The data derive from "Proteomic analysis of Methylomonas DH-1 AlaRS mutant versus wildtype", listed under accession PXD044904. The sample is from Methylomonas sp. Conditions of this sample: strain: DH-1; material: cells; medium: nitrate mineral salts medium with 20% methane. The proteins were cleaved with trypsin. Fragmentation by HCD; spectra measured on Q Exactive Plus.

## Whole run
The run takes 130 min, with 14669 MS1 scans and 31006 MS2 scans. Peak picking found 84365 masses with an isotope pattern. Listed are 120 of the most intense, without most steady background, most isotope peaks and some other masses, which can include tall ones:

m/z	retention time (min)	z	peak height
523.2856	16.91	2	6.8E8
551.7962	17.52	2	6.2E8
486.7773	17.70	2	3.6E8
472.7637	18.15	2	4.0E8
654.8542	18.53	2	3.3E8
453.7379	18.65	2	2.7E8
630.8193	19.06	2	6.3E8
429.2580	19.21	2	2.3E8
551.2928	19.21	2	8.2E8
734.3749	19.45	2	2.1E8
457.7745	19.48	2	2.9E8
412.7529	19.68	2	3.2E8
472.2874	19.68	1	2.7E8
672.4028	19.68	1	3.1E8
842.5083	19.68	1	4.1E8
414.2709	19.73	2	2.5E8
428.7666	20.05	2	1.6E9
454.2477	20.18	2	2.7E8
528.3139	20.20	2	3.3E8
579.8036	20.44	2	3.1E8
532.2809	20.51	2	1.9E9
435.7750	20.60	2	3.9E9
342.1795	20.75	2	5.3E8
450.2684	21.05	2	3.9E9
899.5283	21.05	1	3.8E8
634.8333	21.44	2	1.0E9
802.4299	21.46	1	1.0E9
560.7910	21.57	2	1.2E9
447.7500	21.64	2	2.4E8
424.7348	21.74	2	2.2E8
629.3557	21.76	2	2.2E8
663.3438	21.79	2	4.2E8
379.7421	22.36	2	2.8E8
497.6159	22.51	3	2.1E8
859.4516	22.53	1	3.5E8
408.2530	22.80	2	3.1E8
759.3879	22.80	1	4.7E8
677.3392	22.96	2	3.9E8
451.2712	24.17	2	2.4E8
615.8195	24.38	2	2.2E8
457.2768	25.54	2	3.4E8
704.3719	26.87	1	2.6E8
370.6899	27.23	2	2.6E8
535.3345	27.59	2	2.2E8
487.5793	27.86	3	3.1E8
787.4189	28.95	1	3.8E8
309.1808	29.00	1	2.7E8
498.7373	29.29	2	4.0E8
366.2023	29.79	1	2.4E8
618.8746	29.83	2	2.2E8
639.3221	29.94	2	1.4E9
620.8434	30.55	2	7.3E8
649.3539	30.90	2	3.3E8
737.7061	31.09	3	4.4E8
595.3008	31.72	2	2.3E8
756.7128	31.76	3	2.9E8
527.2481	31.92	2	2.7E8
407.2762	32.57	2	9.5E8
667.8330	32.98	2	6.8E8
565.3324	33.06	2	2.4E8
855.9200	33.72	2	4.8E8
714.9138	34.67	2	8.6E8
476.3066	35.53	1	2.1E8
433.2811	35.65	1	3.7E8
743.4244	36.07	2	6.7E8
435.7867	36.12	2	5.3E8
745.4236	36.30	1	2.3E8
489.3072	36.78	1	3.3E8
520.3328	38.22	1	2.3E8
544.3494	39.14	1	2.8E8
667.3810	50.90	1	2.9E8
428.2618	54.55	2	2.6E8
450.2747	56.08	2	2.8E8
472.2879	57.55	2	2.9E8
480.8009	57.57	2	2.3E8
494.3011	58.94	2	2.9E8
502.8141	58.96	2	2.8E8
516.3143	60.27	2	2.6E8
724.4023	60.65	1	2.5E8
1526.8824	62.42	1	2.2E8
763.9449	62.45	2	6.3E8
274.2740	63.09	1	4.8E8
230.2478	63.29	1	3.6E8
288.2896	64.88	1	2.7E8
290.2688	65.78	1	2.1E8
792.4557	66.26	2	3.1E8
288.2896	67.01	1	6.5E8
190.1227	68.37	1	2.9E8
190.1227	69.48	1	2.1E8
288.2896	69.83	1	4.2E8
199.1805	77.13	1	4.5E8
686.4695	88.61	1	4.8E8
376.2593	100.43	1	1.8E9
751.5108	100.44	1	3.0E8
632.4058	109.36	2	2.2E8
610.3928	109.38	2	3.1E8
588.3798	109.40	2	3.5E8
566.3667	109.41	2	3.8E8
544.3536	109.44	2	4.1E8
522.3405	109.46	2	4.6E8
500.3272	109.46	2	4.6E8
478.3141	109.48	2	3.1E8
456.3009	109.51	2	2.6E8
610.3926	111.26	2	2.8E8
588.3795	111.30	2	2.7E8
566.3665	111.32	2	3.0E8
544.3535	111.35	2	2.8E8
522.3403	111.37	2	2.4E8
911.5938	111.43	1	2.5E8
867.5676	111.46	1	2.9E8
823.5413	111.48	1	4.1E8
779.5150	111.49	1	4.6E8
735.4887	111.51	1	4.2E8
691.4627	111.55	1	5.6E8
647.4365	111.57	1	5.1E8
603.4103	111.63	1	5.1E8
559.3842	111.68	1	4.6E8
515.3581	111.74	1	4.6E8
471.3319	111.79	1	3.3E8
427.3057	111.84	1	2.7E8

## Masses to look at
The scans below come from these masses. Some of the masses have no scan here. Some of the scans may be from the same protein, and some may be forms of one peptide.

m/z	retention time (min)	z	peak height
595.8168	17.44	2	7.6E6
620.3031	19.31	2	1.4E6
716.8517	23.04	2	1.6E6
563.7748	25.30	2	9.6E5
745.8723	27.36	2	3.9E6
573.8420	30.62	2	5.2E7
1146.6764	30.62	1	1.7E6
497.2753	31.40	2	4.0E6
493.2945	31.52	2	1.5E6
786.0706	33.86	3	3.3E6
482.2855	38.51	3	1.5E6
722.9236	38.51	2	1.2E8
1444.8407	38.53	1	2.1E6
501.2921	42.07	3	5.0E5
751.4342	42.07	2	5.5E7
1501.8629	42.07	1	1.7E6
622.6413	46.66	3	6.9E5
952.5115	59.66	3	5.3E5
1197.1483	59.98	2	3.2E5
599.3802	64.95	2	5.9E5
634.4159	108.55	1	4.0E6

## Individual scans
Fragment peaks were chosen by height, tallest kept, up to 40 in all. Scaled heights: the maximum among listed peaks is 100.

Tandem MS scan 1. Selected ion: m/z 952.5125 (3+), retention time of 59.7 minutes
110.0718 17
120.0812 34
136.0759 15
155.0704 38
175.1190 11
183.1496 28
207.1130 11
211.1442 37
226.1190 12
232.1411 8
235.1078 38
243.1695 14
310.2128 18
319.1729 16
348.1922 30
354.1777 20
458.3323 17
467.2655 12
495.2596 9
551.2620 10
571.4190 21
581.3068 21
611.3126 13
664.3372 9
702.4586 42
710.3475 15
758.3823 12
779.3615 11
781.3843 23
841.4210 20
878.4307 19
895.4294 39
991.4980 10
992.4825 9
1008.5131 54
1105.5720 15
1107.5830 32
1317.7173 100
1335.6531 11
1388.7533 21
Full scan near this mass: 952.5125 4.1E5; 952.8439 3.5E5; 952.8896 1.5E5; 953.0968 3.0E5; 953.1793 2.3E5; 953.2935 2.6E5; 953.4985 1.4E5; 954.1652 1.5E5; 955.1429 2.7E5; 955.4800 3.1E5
Top hit: YAIFPQQSGLFTIAPLVLNAEYVSGR at M+1 (confidence 99%)
Source protein: DUF7939 domain-containing protein (A1507_13315, A0A177NCN7, Methylomonas koyamae)
Marked peaks:
| m/z | ion |
|---|---|
| 175.12 | y1 |
| 232.14 | y2 |
| 319.17 | y3 |
| 581.31 | y5 |
| 710.35 | y6 |
| 781.38 | y7 |
| 895.43 | y8 |
| 1008.51 | y9 |
| 1107.58 | y10 |
| 1317.72 | y12 |
| 1388.75 | y13 |
| 235.11 | b2 |
| 348.19 | b3 |
| 495.26 | b4 |
| 992.48 | b9 |
| 1105.57 | b10 |
| 207.11 | a2 |
| 467.27 | a4 |
| 183.15 | internal PL-CO |
| 211.14 | internal PL |
| 226.12 | internal PQ |
| 310.21 | internal PLV |
| 354.18 | internal PQQ |
| 611.31 | internal PQQSGL |
| 120.08 | imm F |
| 136.08 | imm Y |

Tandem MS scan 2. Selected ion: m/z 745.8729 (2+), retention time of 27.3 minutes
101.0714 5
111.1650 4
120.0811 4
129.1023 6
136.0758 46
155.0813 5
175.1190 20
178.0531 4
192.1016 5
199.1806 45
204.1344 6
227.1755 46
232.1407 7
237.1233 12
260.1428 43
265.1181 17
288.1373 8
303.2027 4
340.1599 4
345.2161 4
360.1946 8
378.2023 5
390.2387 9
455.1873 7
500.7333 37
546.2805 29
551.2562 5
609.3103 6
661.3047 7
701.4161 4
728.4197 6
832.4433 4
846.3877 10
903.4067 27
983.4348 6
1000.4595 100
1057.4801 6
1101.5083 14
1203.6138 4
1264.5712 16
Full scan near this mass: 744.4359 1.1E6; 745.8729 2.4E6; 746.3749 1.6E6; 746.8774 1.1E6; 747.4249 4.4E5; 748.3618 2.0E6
Top hit: LLYTPGGQDWQGR (confidence 99%)
Source protein: DUF7939 domain-containing protein (A1507_13315, A0A177NCN7, Methylomonas koyamae)
Marked peaks:
| m/z | ion |
|---|---|
| 175.12 | y1 |
| 232.14 | y2 |
| 546.28 | y4 |
| 661.30 | y5 |
| 846.39 | y7 |
| 903.41 | y8 |
| 1000.46 | y9 |
| 500.73 | y9(2+) |
| 1101.51 | y10 |
| 551.26 | y10(2+) |
| 1264.57 | y11 |
| 227.18 | b2 |
| 390.24 | b3 |
| 983.43 | y9-NH3 |
| 199.18 | a2 |
| 155.08 | internal PG |
| 237.12 | internal YT-CO |
| 265.12 | internal YT |
| 340.16 | internal PGGQ |
| 360.19 | internal LYT-H2O |
| 378.20 | internal LYT |
| 455.19 | internal PGGQD |
| 101.07 | imm Q |
| 136.08 | imm Y |

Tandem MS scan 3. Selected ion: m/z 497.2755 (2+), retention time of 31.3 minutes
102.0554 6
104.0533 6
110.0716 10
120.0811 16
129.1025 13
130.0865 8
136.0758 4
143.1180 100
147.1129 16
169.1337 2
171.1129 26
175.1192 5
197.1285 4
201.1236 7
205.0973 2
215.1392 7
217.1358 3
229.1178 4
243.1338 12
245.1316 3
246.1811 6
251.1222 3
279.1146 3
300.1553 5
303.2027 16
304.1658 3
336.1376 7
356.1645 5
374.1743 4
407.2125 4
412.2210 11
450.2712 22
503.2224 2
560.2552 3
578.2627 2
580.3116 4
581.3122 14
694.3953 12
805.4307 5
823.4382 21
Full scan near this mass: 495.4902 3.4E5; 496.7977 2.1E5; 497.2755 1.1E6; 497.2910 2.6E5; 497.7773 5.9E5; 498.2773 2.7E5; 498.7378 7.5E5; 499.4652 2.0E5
Top hit: AVELMFGVK (confidence 99%)
Source protein: Large ribosomal subunit protein uL23 (rplW, A0A177NZX5, Methylomonas koyamae)
Marked peaks:
| m/z | ion |
|---|---|
| 147.11 | y1 |
| 246.18 | y2 |
| 303.20 | y3 |
| 450.27 | y4 |
| 581.31 | y5 |
| 694.40 | y6 |
| 823.44 | y7 |
| 412.22 | y7(2+) |
| 171.11 | b2 |
| 300.16 | b3 |
| 129.10 | y1-H2O |
| 130.09 | y1-NH3 |
| 805.43 | y7-H2O |
| 143.12 | a2 |
| 201.12 | internal VE-CO |
| 205.10 | internal FG |
| 215.14 | internal EL-CO |
| 217.14 | internal LM-CO |
| 229.12 | internal VE |
| 243.13 | internal EL |
| 245.13 | internal LM |
| 251.12 | internal MF-CO |
| 279.11 | internal MF |
| 304.17 | internal FGV |
| 336.14 | internal MFG |
| 356.16 | internal ELM-H2O |
| 374.17 | internal ELM |
| 102.06 | imm E |
| 104.05 | imm M |
| 120.08 | imm F |

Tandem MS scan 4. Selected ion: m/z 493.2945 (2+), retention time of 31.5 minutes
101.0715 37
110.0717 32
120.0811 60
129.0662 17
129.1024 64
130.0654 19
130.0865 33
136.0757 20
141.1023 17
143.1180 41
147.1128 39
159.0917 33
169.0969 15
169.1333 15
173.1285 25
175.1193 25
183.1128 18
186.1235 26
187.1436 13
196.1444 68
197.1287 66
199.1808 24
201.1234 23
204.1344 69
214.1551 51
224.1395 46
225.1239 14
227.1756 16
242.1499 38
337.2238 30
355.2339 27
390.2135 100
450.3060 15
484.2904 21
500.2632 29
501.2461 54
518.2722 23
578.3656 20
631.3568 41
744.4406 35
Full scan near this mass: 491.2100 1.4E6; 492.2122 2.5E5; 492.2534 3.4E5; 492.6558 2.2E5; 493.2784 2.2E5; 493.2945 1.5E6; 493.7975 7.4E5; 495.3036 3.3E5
Top hit: QLLLQWGK (confidence 99%)
Source protein: DUF7939 domain-containing protein (A1507_13315, A0A177NCN7, Methylomonas koyamae)
Marked peaks:
| m/z | ion |
|---|---|
| 147.11 | y1 |
| 204.13 | y2 |
| 390.21 | y3 |
| 518.27 | y4 |
| 631.36 | y5 |
| 744.44 | y6 |
| 242.15 | b2 |
| 355.23 | b3 |
| 129.10 | y1-H2O |
| 130.09 | y1-NH3 |
| 186.12 | y2-H2O |
| 500.26 | y4-H2O |
| 501.25 | y4-NH3 |
| 224.14 | b2-H2O |
| 225.12 | b2-NH3 |
| 337.22 | b3-H2O |
| 450.31 | b4-H2O |
| 578.37 | b5-H2O |
| 101.07 | a1 |
| 214.16 | a2 |
| 484.29 | parent-H2O(2+) |
| 199.18 | internal LL-CO |
| 227.18 | internal LL |
| 159.09 | imm W |

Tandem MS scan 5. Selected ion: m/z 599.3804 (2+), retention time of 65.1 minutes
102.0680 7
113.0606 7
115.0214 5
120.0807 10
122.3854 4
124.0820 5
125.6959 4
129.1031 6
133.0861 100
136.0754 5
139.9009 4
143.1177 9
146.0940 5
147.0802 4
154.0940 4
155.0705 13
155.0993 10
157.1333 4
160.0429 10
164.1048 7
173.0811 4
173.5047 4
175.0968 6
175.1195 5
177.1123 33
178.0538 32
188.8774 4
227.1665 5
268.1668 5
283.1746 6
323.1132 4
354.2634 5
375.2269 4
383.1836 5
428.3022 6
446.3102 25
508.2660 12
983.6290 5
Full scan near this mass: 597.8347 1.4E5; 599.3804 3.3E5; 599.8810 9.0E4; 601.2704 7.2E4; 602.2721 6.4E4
Top hit: no peptide assigned

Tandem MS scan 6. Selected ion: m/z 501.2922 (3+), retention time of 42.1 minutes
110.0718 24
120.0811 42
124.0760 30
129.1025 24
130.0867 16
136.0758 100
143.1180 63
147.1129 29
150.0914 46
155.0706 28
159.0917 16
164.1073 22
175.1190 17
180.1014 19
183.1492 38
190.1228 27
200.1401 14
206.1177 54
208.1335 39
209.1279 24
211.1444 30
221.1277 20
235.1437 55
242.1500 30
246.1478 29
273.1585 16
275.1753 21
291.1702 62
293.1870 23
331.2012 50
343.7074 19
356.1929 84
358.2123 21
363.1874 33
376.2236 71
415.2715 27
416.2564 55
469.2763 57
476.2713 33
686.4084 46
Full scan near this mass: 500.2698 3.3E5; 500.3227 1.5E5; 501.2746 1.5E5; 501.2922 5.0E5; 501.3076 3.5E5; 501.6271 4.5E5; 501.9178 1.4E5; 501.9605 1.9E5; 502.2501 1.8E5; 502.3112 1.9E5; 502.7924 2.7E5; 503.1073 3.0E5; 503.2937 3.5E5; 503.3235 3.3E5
Top hit: [+57.0215]-LANILYAPIISEK (confidence 70%); none of these (confidence 30%)
Source protein: Large ribosomal subunit protein uL23 (rplW, A0A177NZX5, Methylomonas koyamae), if the peptide is right
Marked peaks:
| m/z | ion |
|---|---|
| 147.11 | y1 |
| 363.19 | y3 |
| 476.27 | y4 |
| 686.41 | y6 |
| 343.71 | y6(2+) |
| 242.15 | b2 |
| 356.19 | b3 |
| 469.28 | b4 |
| 129.10 | y1-H2O |
| 130.09 | y1-NH3 |
| 143.12 | a1 |
| 136.08 | imm Y |

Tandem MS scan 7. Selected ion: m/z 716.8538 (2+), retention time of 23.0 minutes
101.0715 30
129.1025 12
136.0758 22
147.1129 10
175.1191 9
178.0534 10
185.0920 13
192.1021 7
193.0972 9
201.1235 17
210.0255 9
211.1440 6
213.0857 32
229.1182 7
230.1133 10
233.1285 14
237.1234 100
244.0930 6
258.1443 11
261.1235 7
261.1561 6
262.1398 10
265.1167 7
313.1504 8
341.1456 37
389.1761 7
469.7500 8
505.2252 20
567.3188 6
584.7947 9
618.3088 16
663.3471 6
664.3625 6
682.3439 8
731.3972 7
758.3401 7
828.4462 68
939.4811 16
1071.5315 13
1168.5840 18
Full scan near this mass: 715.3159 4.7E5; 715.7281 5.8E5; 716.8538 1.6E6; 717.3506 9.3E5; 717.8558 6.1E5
Top hit: TYPDQPLLNEDK (confidence 99%)
Source protein: DUF7939 domain-containing protein (A1507_13315, A0A177NCN7, Methylomonas koyamae)
Marked peaks:
| m/z | ion |
|---|---|
| 147.11 | y1 |
| 262.14 | y2 |
| 505.23 | y4 |
| 618.31 | y5 |
| 731.40 | y6 |
| 828.45 | y7 |
| 1071.53 | y9 |
| 1168.58 | y10 |
| 584.79 | y10(2+) |
| 265.12 | b2 |
| 129.10 | y1-H2O |
| 939.48 | y8-NH3 |
| 469.75 | y8-H2O(2+) |
| 237.12 | a2 |
| 185.09 | internal PD-CO |
| 211.14 | internal PL |
| 213.09 | internal PD |
| 233.13 | internal YP-CO |
| 244.09 | internal DQ |
| 261.12 | internal YP |
| 341.15 | internal PDQ |
| 664.36 | internal PDQPLL |
| 682.34 | internal PLLNED |
| 101.07 | imm Q |
| 136.08 | imm Y |

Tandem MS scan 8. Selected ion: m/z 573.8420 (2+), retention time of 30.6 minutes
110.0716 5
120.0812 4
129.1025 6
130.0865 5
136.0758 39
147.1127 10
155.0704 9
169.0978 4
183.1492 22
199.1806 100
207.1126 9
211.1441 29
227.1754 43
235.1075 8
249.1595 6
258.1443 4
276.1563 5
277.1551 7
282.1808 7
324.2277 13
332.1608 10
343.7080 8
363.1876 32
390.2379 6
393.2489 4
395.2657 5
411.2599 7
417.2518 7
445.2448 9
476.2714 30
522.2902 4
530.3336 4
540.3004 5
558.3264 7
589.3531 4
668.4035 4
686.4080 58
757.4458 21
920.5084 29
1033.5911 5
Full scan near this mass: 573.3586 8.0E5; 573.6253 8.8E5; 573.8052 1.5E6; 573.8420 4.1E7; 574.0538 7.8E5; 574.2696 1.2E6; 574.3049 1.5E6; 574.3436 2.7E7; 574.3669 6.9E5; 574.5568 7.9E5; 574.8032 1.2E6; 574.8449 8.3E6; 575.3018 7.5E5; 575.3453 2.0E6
Top hit: ILYAPIISEK (confidence 99%)
Source protein: Large ribosomal subunit protein uL23 (rplW, A0A177NZX5, Methylomonas koyamae)
Marked peaks:
| m/z | ion |
|---|---|
| 147.11 | y1 |
| 276.16 | y2 |
| 363.19 | y3 |
| 476.27 | y4 |
| 589.35 | y5 |
| 686.41 | y6 |
| 343.71 | y6(2+) |
| 757.45 | y7 |
| 920.51 | y8 |
| 1033.59 | y9 |
| 227.18 | b2 |
| 390.24 | b3 |
| 558.33 | b5 |
| 129.10 | y1-H2O |
| 130.09 | y1-NH3 |
| 258.14 | y2-H2O |
| 668.40 | y6-H2O |
| 199.18 | a2 |
| 530.33 | a5 |
| 169.10 | internal AP |
| 183.15 | internal PI-CO |
| 207.11 | internal YA-CO |
| 211.14 | internal PI |
| 235.11 | internal YA |
| 249.16 | internal LY-CO |
| 277.16 | internal LY |
| 282.18 | internal API |
| 324.23 | internal PII |
| 332.16 | internal YAP |
| 395.27 | internal APII |
| 411.26 | internal PIIS |
| 445.24 | internal LYAP |
| 540.30 | internal PIISE |
| 136.08 | imm Y |

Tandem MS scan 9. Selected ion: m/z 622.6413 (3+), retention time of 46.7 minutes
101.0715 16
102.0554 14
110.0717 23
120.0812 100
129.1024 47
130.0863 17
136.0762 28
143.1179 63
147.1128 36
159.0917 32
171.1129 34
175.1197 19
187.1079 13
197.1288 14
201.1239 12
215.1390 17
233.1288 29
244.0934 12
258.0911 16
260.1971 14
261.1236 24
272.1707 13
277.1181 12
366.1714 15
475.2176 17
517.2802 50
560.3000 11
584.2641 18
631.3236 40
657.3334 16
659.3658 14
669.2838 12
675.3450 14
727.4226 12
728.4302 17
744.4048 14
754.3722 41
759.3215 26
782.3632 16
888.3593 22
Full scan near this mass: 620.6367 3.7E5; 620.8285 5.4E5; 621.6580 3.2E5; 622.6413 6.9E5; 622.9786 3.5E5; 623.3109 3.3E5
Top hit: no confident match

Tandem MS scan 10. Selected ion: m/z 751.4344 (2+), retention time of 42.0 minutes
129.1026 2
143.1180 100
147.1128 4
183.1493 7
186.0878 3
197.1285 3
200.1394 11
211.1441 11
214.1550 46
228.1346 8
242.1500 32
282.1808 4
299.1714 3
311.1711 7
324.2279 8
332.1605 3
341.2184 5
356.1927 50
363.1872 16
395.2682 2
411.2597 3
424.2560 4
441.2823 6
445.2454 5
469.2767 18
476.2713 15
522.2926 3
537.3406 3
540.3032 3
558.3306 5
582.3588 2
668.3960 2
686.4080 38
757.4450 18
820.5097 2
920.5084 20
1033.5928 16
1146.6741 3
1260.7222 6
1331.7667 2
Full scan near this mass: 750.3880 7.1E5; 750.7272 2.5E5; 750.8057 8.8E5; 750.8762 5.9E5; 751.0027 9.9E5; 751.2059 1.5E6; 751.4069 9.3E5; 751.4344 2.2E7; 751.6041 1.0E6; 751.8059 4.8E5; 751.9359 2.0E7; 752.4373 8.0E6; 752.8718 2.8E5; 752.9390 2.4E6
Relative to scan 8, the neutral mass is about 355.18 Da heavier. Recurring here: that scan's y1, y3, y4, y6, y7, y8 and y9. Moved by the same mass: scan 8's b2 to 582.36 (b5 here).
Top hit: [+57.0215]-LANILYAPIISEK (confidence 90%)
Source protein: Large ribosomal subunit protein uL23 (rplW, A0A177NZX5, Methylomonas koyamae)
Marked peaks:
| m/z | ion |
|---|---|
| 147.11 | y1 |
| 363.19 | y3 |
| 476.27 | y4 |
| 686.41 | y6 |
| 757.45 | y7 |
| 920.51 | y8 |
| 1033.59 | y9 |
| 1146.67 | y10 |
| 1260.72 | y11 |
| 1331.77 | y12 |
| 242.15 | b2 |
| 356.19 | b3 |
| 469.28 | b4 |
| 582.36 | b5 |
| 129.10 | y1-H2O |
| 668.40 | y6-H2O |
| 143.12 | a1 |
| 214.16 | a2 |
| 441.28 | a4 |
| 183.15 | internal PI-CO |
| 186.09 | internal AN |
| 200.14 | internal NI-CO |
| 211.14 | internal PI |
| 228.13 | internal NI |
| 282.18 | internal API |
| 299.17 | internal ANI |
| 324.23 | internal PII |
| 332.16 | internal YAP |
| 341.22 | internal NIL |
| 395.27 | internal APII |
| 411.26 | internal PIIS |
| 445.25 | internal LYAP |
| 540.30 | internal PIISE |

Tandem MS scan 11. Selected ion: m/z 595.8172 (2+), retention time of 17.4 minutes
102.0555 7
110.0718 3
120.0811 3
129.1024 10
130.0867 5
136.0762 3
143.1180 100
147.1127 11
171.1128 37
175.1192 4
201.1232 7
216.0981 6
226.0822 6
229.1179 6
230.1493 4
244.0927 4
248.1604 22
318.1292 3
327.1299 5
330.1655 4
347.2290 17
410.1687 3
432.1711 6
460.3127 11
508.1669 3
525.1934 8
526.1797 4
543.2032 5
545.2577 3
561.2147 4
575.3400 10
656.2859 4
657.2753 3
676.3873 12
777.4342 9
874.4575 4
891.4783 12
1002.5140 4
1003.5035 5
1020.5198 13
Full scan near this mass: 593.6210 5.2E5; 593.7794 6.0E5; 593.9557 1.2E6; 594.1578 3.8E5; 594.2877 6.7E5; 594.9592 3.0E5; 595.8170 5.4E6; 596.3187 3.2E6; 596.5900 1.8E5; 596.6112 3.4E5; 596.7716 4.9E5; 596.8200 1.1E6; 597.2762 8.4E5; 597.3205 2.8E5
Top hit: AVENTTDIVTK (confidence 99%)
Source protein: DUF4845 domain-containing protein (A1332_10010, A0A177M3P7, Methylomonas methanica)
Marked peaks:
| m/z | ion |
|---|---|
| 147.11 | y1 |
| 248.16 | y2 |
| 347.23 | y3 |
| 460.31 | y4 |
| 575.34 | y5 |
| 676.39 | y6 |
| 777.43 | y7 |
| 891.48 | y8 |
| 1020.52 | y9 |
| 171.11 | b2 |
| 129.10 | y1-H2O |
| 130.09 | y1-NH3 |
| 230.15 | y2-H2O |
| 874.46 | y8-NH3 |
| 1002.51 | y9-H2O |
| 143.12 | a2 |
| 201.12 | internal VT |
| 216.10 | internal NT |
| 226.08 | internal EN-H2O |
| 229.12 | internal VE |
| 244.09 | internal EN |
| 318.13 | internal TTD |
| 330.17 | internal TDI |
| 432.17 | internal NTTD |
| 102.06 | imm E |

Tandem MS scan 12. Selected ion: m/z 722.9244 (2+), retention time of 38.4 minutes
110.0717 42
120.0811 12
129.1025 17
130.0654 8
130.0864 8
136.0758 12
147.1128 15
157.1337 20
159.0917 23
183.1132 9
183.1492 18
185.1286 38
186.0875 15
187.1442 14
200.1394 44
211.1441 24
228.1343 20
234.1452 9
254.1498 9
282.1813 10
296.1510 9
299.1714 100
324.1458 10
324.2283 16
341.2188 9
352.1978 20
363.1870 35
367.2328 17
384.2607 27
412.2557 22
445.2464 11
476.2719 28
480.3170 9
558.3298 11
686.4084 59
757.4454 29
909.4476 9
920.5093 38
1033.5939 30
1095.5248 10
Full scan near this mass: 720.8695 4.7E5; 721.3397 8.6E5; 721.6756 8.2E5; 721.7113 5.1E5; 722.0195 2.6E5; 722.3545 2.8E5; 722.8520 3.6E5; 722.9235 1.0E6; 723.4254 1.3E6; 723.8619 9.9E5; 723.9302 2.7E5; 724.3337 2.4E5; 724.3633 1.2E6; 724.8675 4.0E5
Against scan 10, the neutral mass is about 57.02 Da lighter. Shared peaks include that scan's y1, y3, y4, y6, y7, y8 and y9. Moved by the same mass: scan 10's b2 to 185.13, b3 to 299.17, b4 to 412.26.
Top hit: LANILYAPIISEK (confidence 99%)
Source protein: Large ribosomal subunit protein uL23 (rplW, A0A177NZX5, Methylomonas koyamae)
Marked peaks:
| m/z | ion |
|---|---|
| 147.11 | y1 |
| 363.19 | y3 |
| 476.27 | y4 |
| 686.41 | y6 |
| 757.45 | y7 |
| 920.51 | y8 |
| 1033.59 | y9 |
| 185.13 | b2 |
| 299.17 | b3 |
| 412.26 | b4 |
| 129.10 | y1-H2O |
| 130.09 | y1-NH3 |
| 157.13 | a2 |
| 384.26 | a4 |
| 183.15 | internal PI-CO |
| 186.09 | internal AN |
| 200.14 | internal NI-CO |
| 211.14 | internal PI |
| 228.13 | internal NI |
| 282.18 | internal API |
| 324.23 | internal PII |
| 341.22 | internal NIL |
| 445.25 | internal LYAP |
| 136.08 | imm Y |

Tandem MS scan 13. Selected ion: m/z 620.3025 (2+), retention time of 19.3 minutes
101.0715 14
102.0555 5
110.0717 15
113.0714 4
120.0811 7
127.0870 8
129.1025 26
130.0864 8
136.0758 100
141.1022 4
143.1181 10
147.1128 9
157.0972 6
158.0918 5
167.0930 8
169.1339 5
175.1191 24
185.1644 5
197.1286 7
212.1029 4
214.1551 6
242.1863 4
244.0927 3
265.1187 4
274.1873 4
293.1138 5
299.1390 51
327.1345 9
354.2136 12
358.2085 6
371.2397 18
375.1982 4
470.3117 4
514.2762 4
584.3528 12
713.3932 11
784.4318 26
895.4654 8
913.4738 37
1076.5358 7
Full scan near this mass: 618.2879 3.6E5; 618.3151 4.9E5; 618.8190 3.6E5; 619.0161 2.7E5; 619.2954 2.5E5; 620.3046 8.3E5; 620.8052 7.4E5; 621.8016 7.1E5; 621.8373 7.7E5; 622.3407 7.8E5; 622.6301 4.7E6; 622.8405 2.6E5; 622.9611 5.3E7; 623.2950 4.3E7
Top hit: YYEAENVPVR (confidence 99%)
Source protein: Lipid-A-disaccharide synthase (lpxB, A0AA91DG98, Methylomonas koyamae)
Marked peaks:
| m/z | ion |
|---|---|
| 175.12 | y1 |
| 274.19 | y2 |
| 371.24 | y3 |
| 470.31 | y4 |
| 584.35 | y5 |
| 713.39 | y6 |
| 784.43 | y7 |
| 913.47 | y8 |
| 1076.54 | y9 |
| 327.13 | b2 |
| 158.09 | y1-NH3 |
| 354.21 | y3-NH3 |
| 895.47 | y8-H2O |
| 299.14 | a2 |
| 169.13 | internal VP-CO |
| 197.13 | internal VP |
| 244.09 | internal EN |
| 265.12 | internal YE-CO |
| 293.11 | internal YE |
| 102.06 | imm E |
| 136.08 | imm Y |

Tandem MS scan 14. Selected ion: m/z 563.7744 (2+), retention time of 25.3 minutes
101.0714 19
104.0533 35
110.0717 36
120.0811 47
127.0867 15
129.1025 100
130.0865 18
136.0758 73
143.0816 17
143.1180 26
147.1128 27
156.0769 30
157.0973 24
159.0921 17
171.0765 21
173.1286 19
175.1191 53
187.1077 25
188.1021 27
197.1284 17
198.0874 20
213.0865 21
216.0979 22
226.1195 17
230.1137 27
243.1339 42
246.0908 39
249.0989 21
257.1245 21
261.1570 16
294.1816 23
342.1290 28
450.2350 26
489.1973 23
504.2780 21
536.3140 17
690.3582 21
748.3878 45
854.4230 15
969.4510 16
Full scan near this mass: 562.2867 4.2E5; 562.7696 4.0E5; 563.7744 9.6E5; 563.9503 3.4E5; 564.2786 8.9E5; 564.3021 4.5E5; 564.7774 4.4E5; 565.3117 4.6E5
Top hit: GVDYWVTER at M+2 (confidence 70%); none of these (confidence 30%)
Source protein: DUF7939 domain-containing protein (A1507_13315, A0A177NCN7, Methylomonas koyamae), if the peptide is right
Marked peaks:
| m/z | ion |
|---|---|
| 175.12 | y1 |
| 504.28 | y4 |
| 690.36 | y5 |
| 157.10 | b2 |
| 129.10 | a2 |
| 136.08 | imm Y |
| 159.09 | imm W |

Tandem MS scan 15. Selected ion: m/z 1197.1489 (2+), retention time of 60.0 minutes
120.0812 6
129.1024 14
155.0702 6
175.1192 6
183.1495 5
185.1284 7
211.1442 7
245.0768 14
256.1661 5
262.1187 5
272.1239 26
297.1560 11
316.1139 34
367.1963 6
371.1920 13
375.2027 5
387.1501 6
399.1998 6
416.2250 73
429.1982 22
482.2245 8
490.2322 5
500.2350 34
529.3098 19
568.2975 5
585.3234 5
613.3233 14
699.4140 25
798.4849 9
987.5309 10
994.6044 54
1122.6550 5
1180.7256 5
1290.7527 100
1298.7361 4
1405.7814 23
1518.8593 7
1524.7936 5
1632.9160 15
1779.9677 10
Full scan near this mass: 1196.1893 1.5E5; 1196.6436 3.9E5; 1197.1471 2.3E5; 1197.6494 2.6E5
Top hit: DEALALFNLDPAQPVVGLLPGSR at M+1 (confidence 99%)
Source protein: Lipid-A-disaccharide synthase (lpxB, A0AA91DG98, Methylomonas koyamae)
Marked peaks:
| m/z | ion |
|---|---|
| 175.12 | y1 |
| 416.23 | y4 |
| 529.31 | y5 |
| 699.41 | y7 |
| 798.48 | y8 |
| 994.60 | y10 |
| 1122.66 | y11 |
| 1290.75 | y13 |
| 1405.78 | y14 |
| 1518.86 | y15 |
| 1632.92 | y16 |
| 1779.97 | y17 |
| 245.08 | b2 |
| 316.11 | b3 |
| 429.20 | b4 |
| 500.24 | b5 |
| 613.32 | b6 |
| 399.20 | y4-NH3 |
| 482.22 | b5-H2O |
| 585.32 | a6 |
| 183.15 | internal LP-CO |
| 185.13 | internal AL |
| 211.14 | internal LP |
| 256.17 | internal ALA |
| 262.12 | internal FN |
| 297.16 | internal PAQ |
| 375.20 | internal LFN |
| 490.23 | internal FNLD |
| 120.08 | imm F |

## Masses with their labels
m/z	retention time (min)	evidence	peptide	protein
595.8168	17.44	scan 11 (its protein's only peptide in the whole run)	AVENTTDIVTK	DUF4845 domain-containing protein (A0A177M3P7) (rests on one peptide)
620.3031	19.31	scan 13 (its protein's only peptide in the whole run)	YYEAENVPVR	lpxB (rests on one peptide)
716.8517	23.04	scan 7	TYPDQPLLNEDK	DUF7939 domain-containing protein (A0A177NCN7)
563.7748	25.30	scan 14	GVDYWVTER at M+2 (uncertain)	DUF7939 domain-containing protein (A0A177NCN7), if the peptide is right
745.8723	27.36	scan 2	LLYTPGGQDWQGR	DUF7939 domain-containing protein (A0A177NCN7)
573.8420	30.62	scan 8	ILYAPIISEK	rplW
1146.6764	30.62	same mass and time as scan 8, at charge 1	ILYAPIISEK	rplW
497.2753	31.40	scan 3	AVELMFGVK	rplW
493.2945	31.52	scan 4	QLLLQWGK	DUF7939 domain-containing protein (A0A177NCN7)
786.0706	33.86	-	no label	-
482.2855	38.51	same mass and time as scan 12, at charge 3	LANILYAPIISEK	rplW
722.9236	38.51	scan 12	LANILYAPIISEK	rplW
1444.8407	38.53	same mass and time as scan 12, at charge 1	LANILYAPIISEK	rplW
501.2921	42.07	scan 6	[+57.0215]-LANILYAPIISEK (uncertain)	rplW, if the peptide is right
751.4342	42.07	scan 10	[+57.0215]-LANILYAPIISEK	rplW
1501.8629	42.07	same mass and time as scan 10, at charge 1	[+57.0215]-LANILYAPIISEK	rplW
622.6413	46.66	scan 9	no label	-
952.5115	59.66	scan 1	YAIFPQQSGLFTIAPLVLNAEYVSGR at M+1	DUF7939 domain-containing protein (A0A177NCN7)
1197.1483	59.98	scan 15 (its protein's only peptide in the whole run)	DEALALFNLDPAQPVVGLLPGSR at M+1	lpxB (rests on one peptide)
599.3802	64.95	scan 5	no label	-
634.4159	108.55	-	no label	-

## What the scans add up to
- Scans 1, 2, 4 and 7: 4 peptides of DUF7939 domain-containing protein (A1507_13315, A0A177NCN7, Methylomonas koyamae). These scans cover residues 201-226, 320-331, 481-488 and 517-529 of its 558 residues. Scan 14 may belong here too.
- Scans 3, 8, 10 and 12: 3 peptides of Large ribosomal subunit protein uL23 (rplW, A0A177NZX5, Methylomonas koyamae). These scans cover residues 8-20 and 47-55 of its 99 residues. Scan 6 may belong here too.
- Scans 13 and 15: 2 peptides of Lipid-A-disaccharide synthase (lpxB, A0AA91DG98, Methylomonas koyamae). These scans cover residues 154-163 and 180-202 of its 384 residues.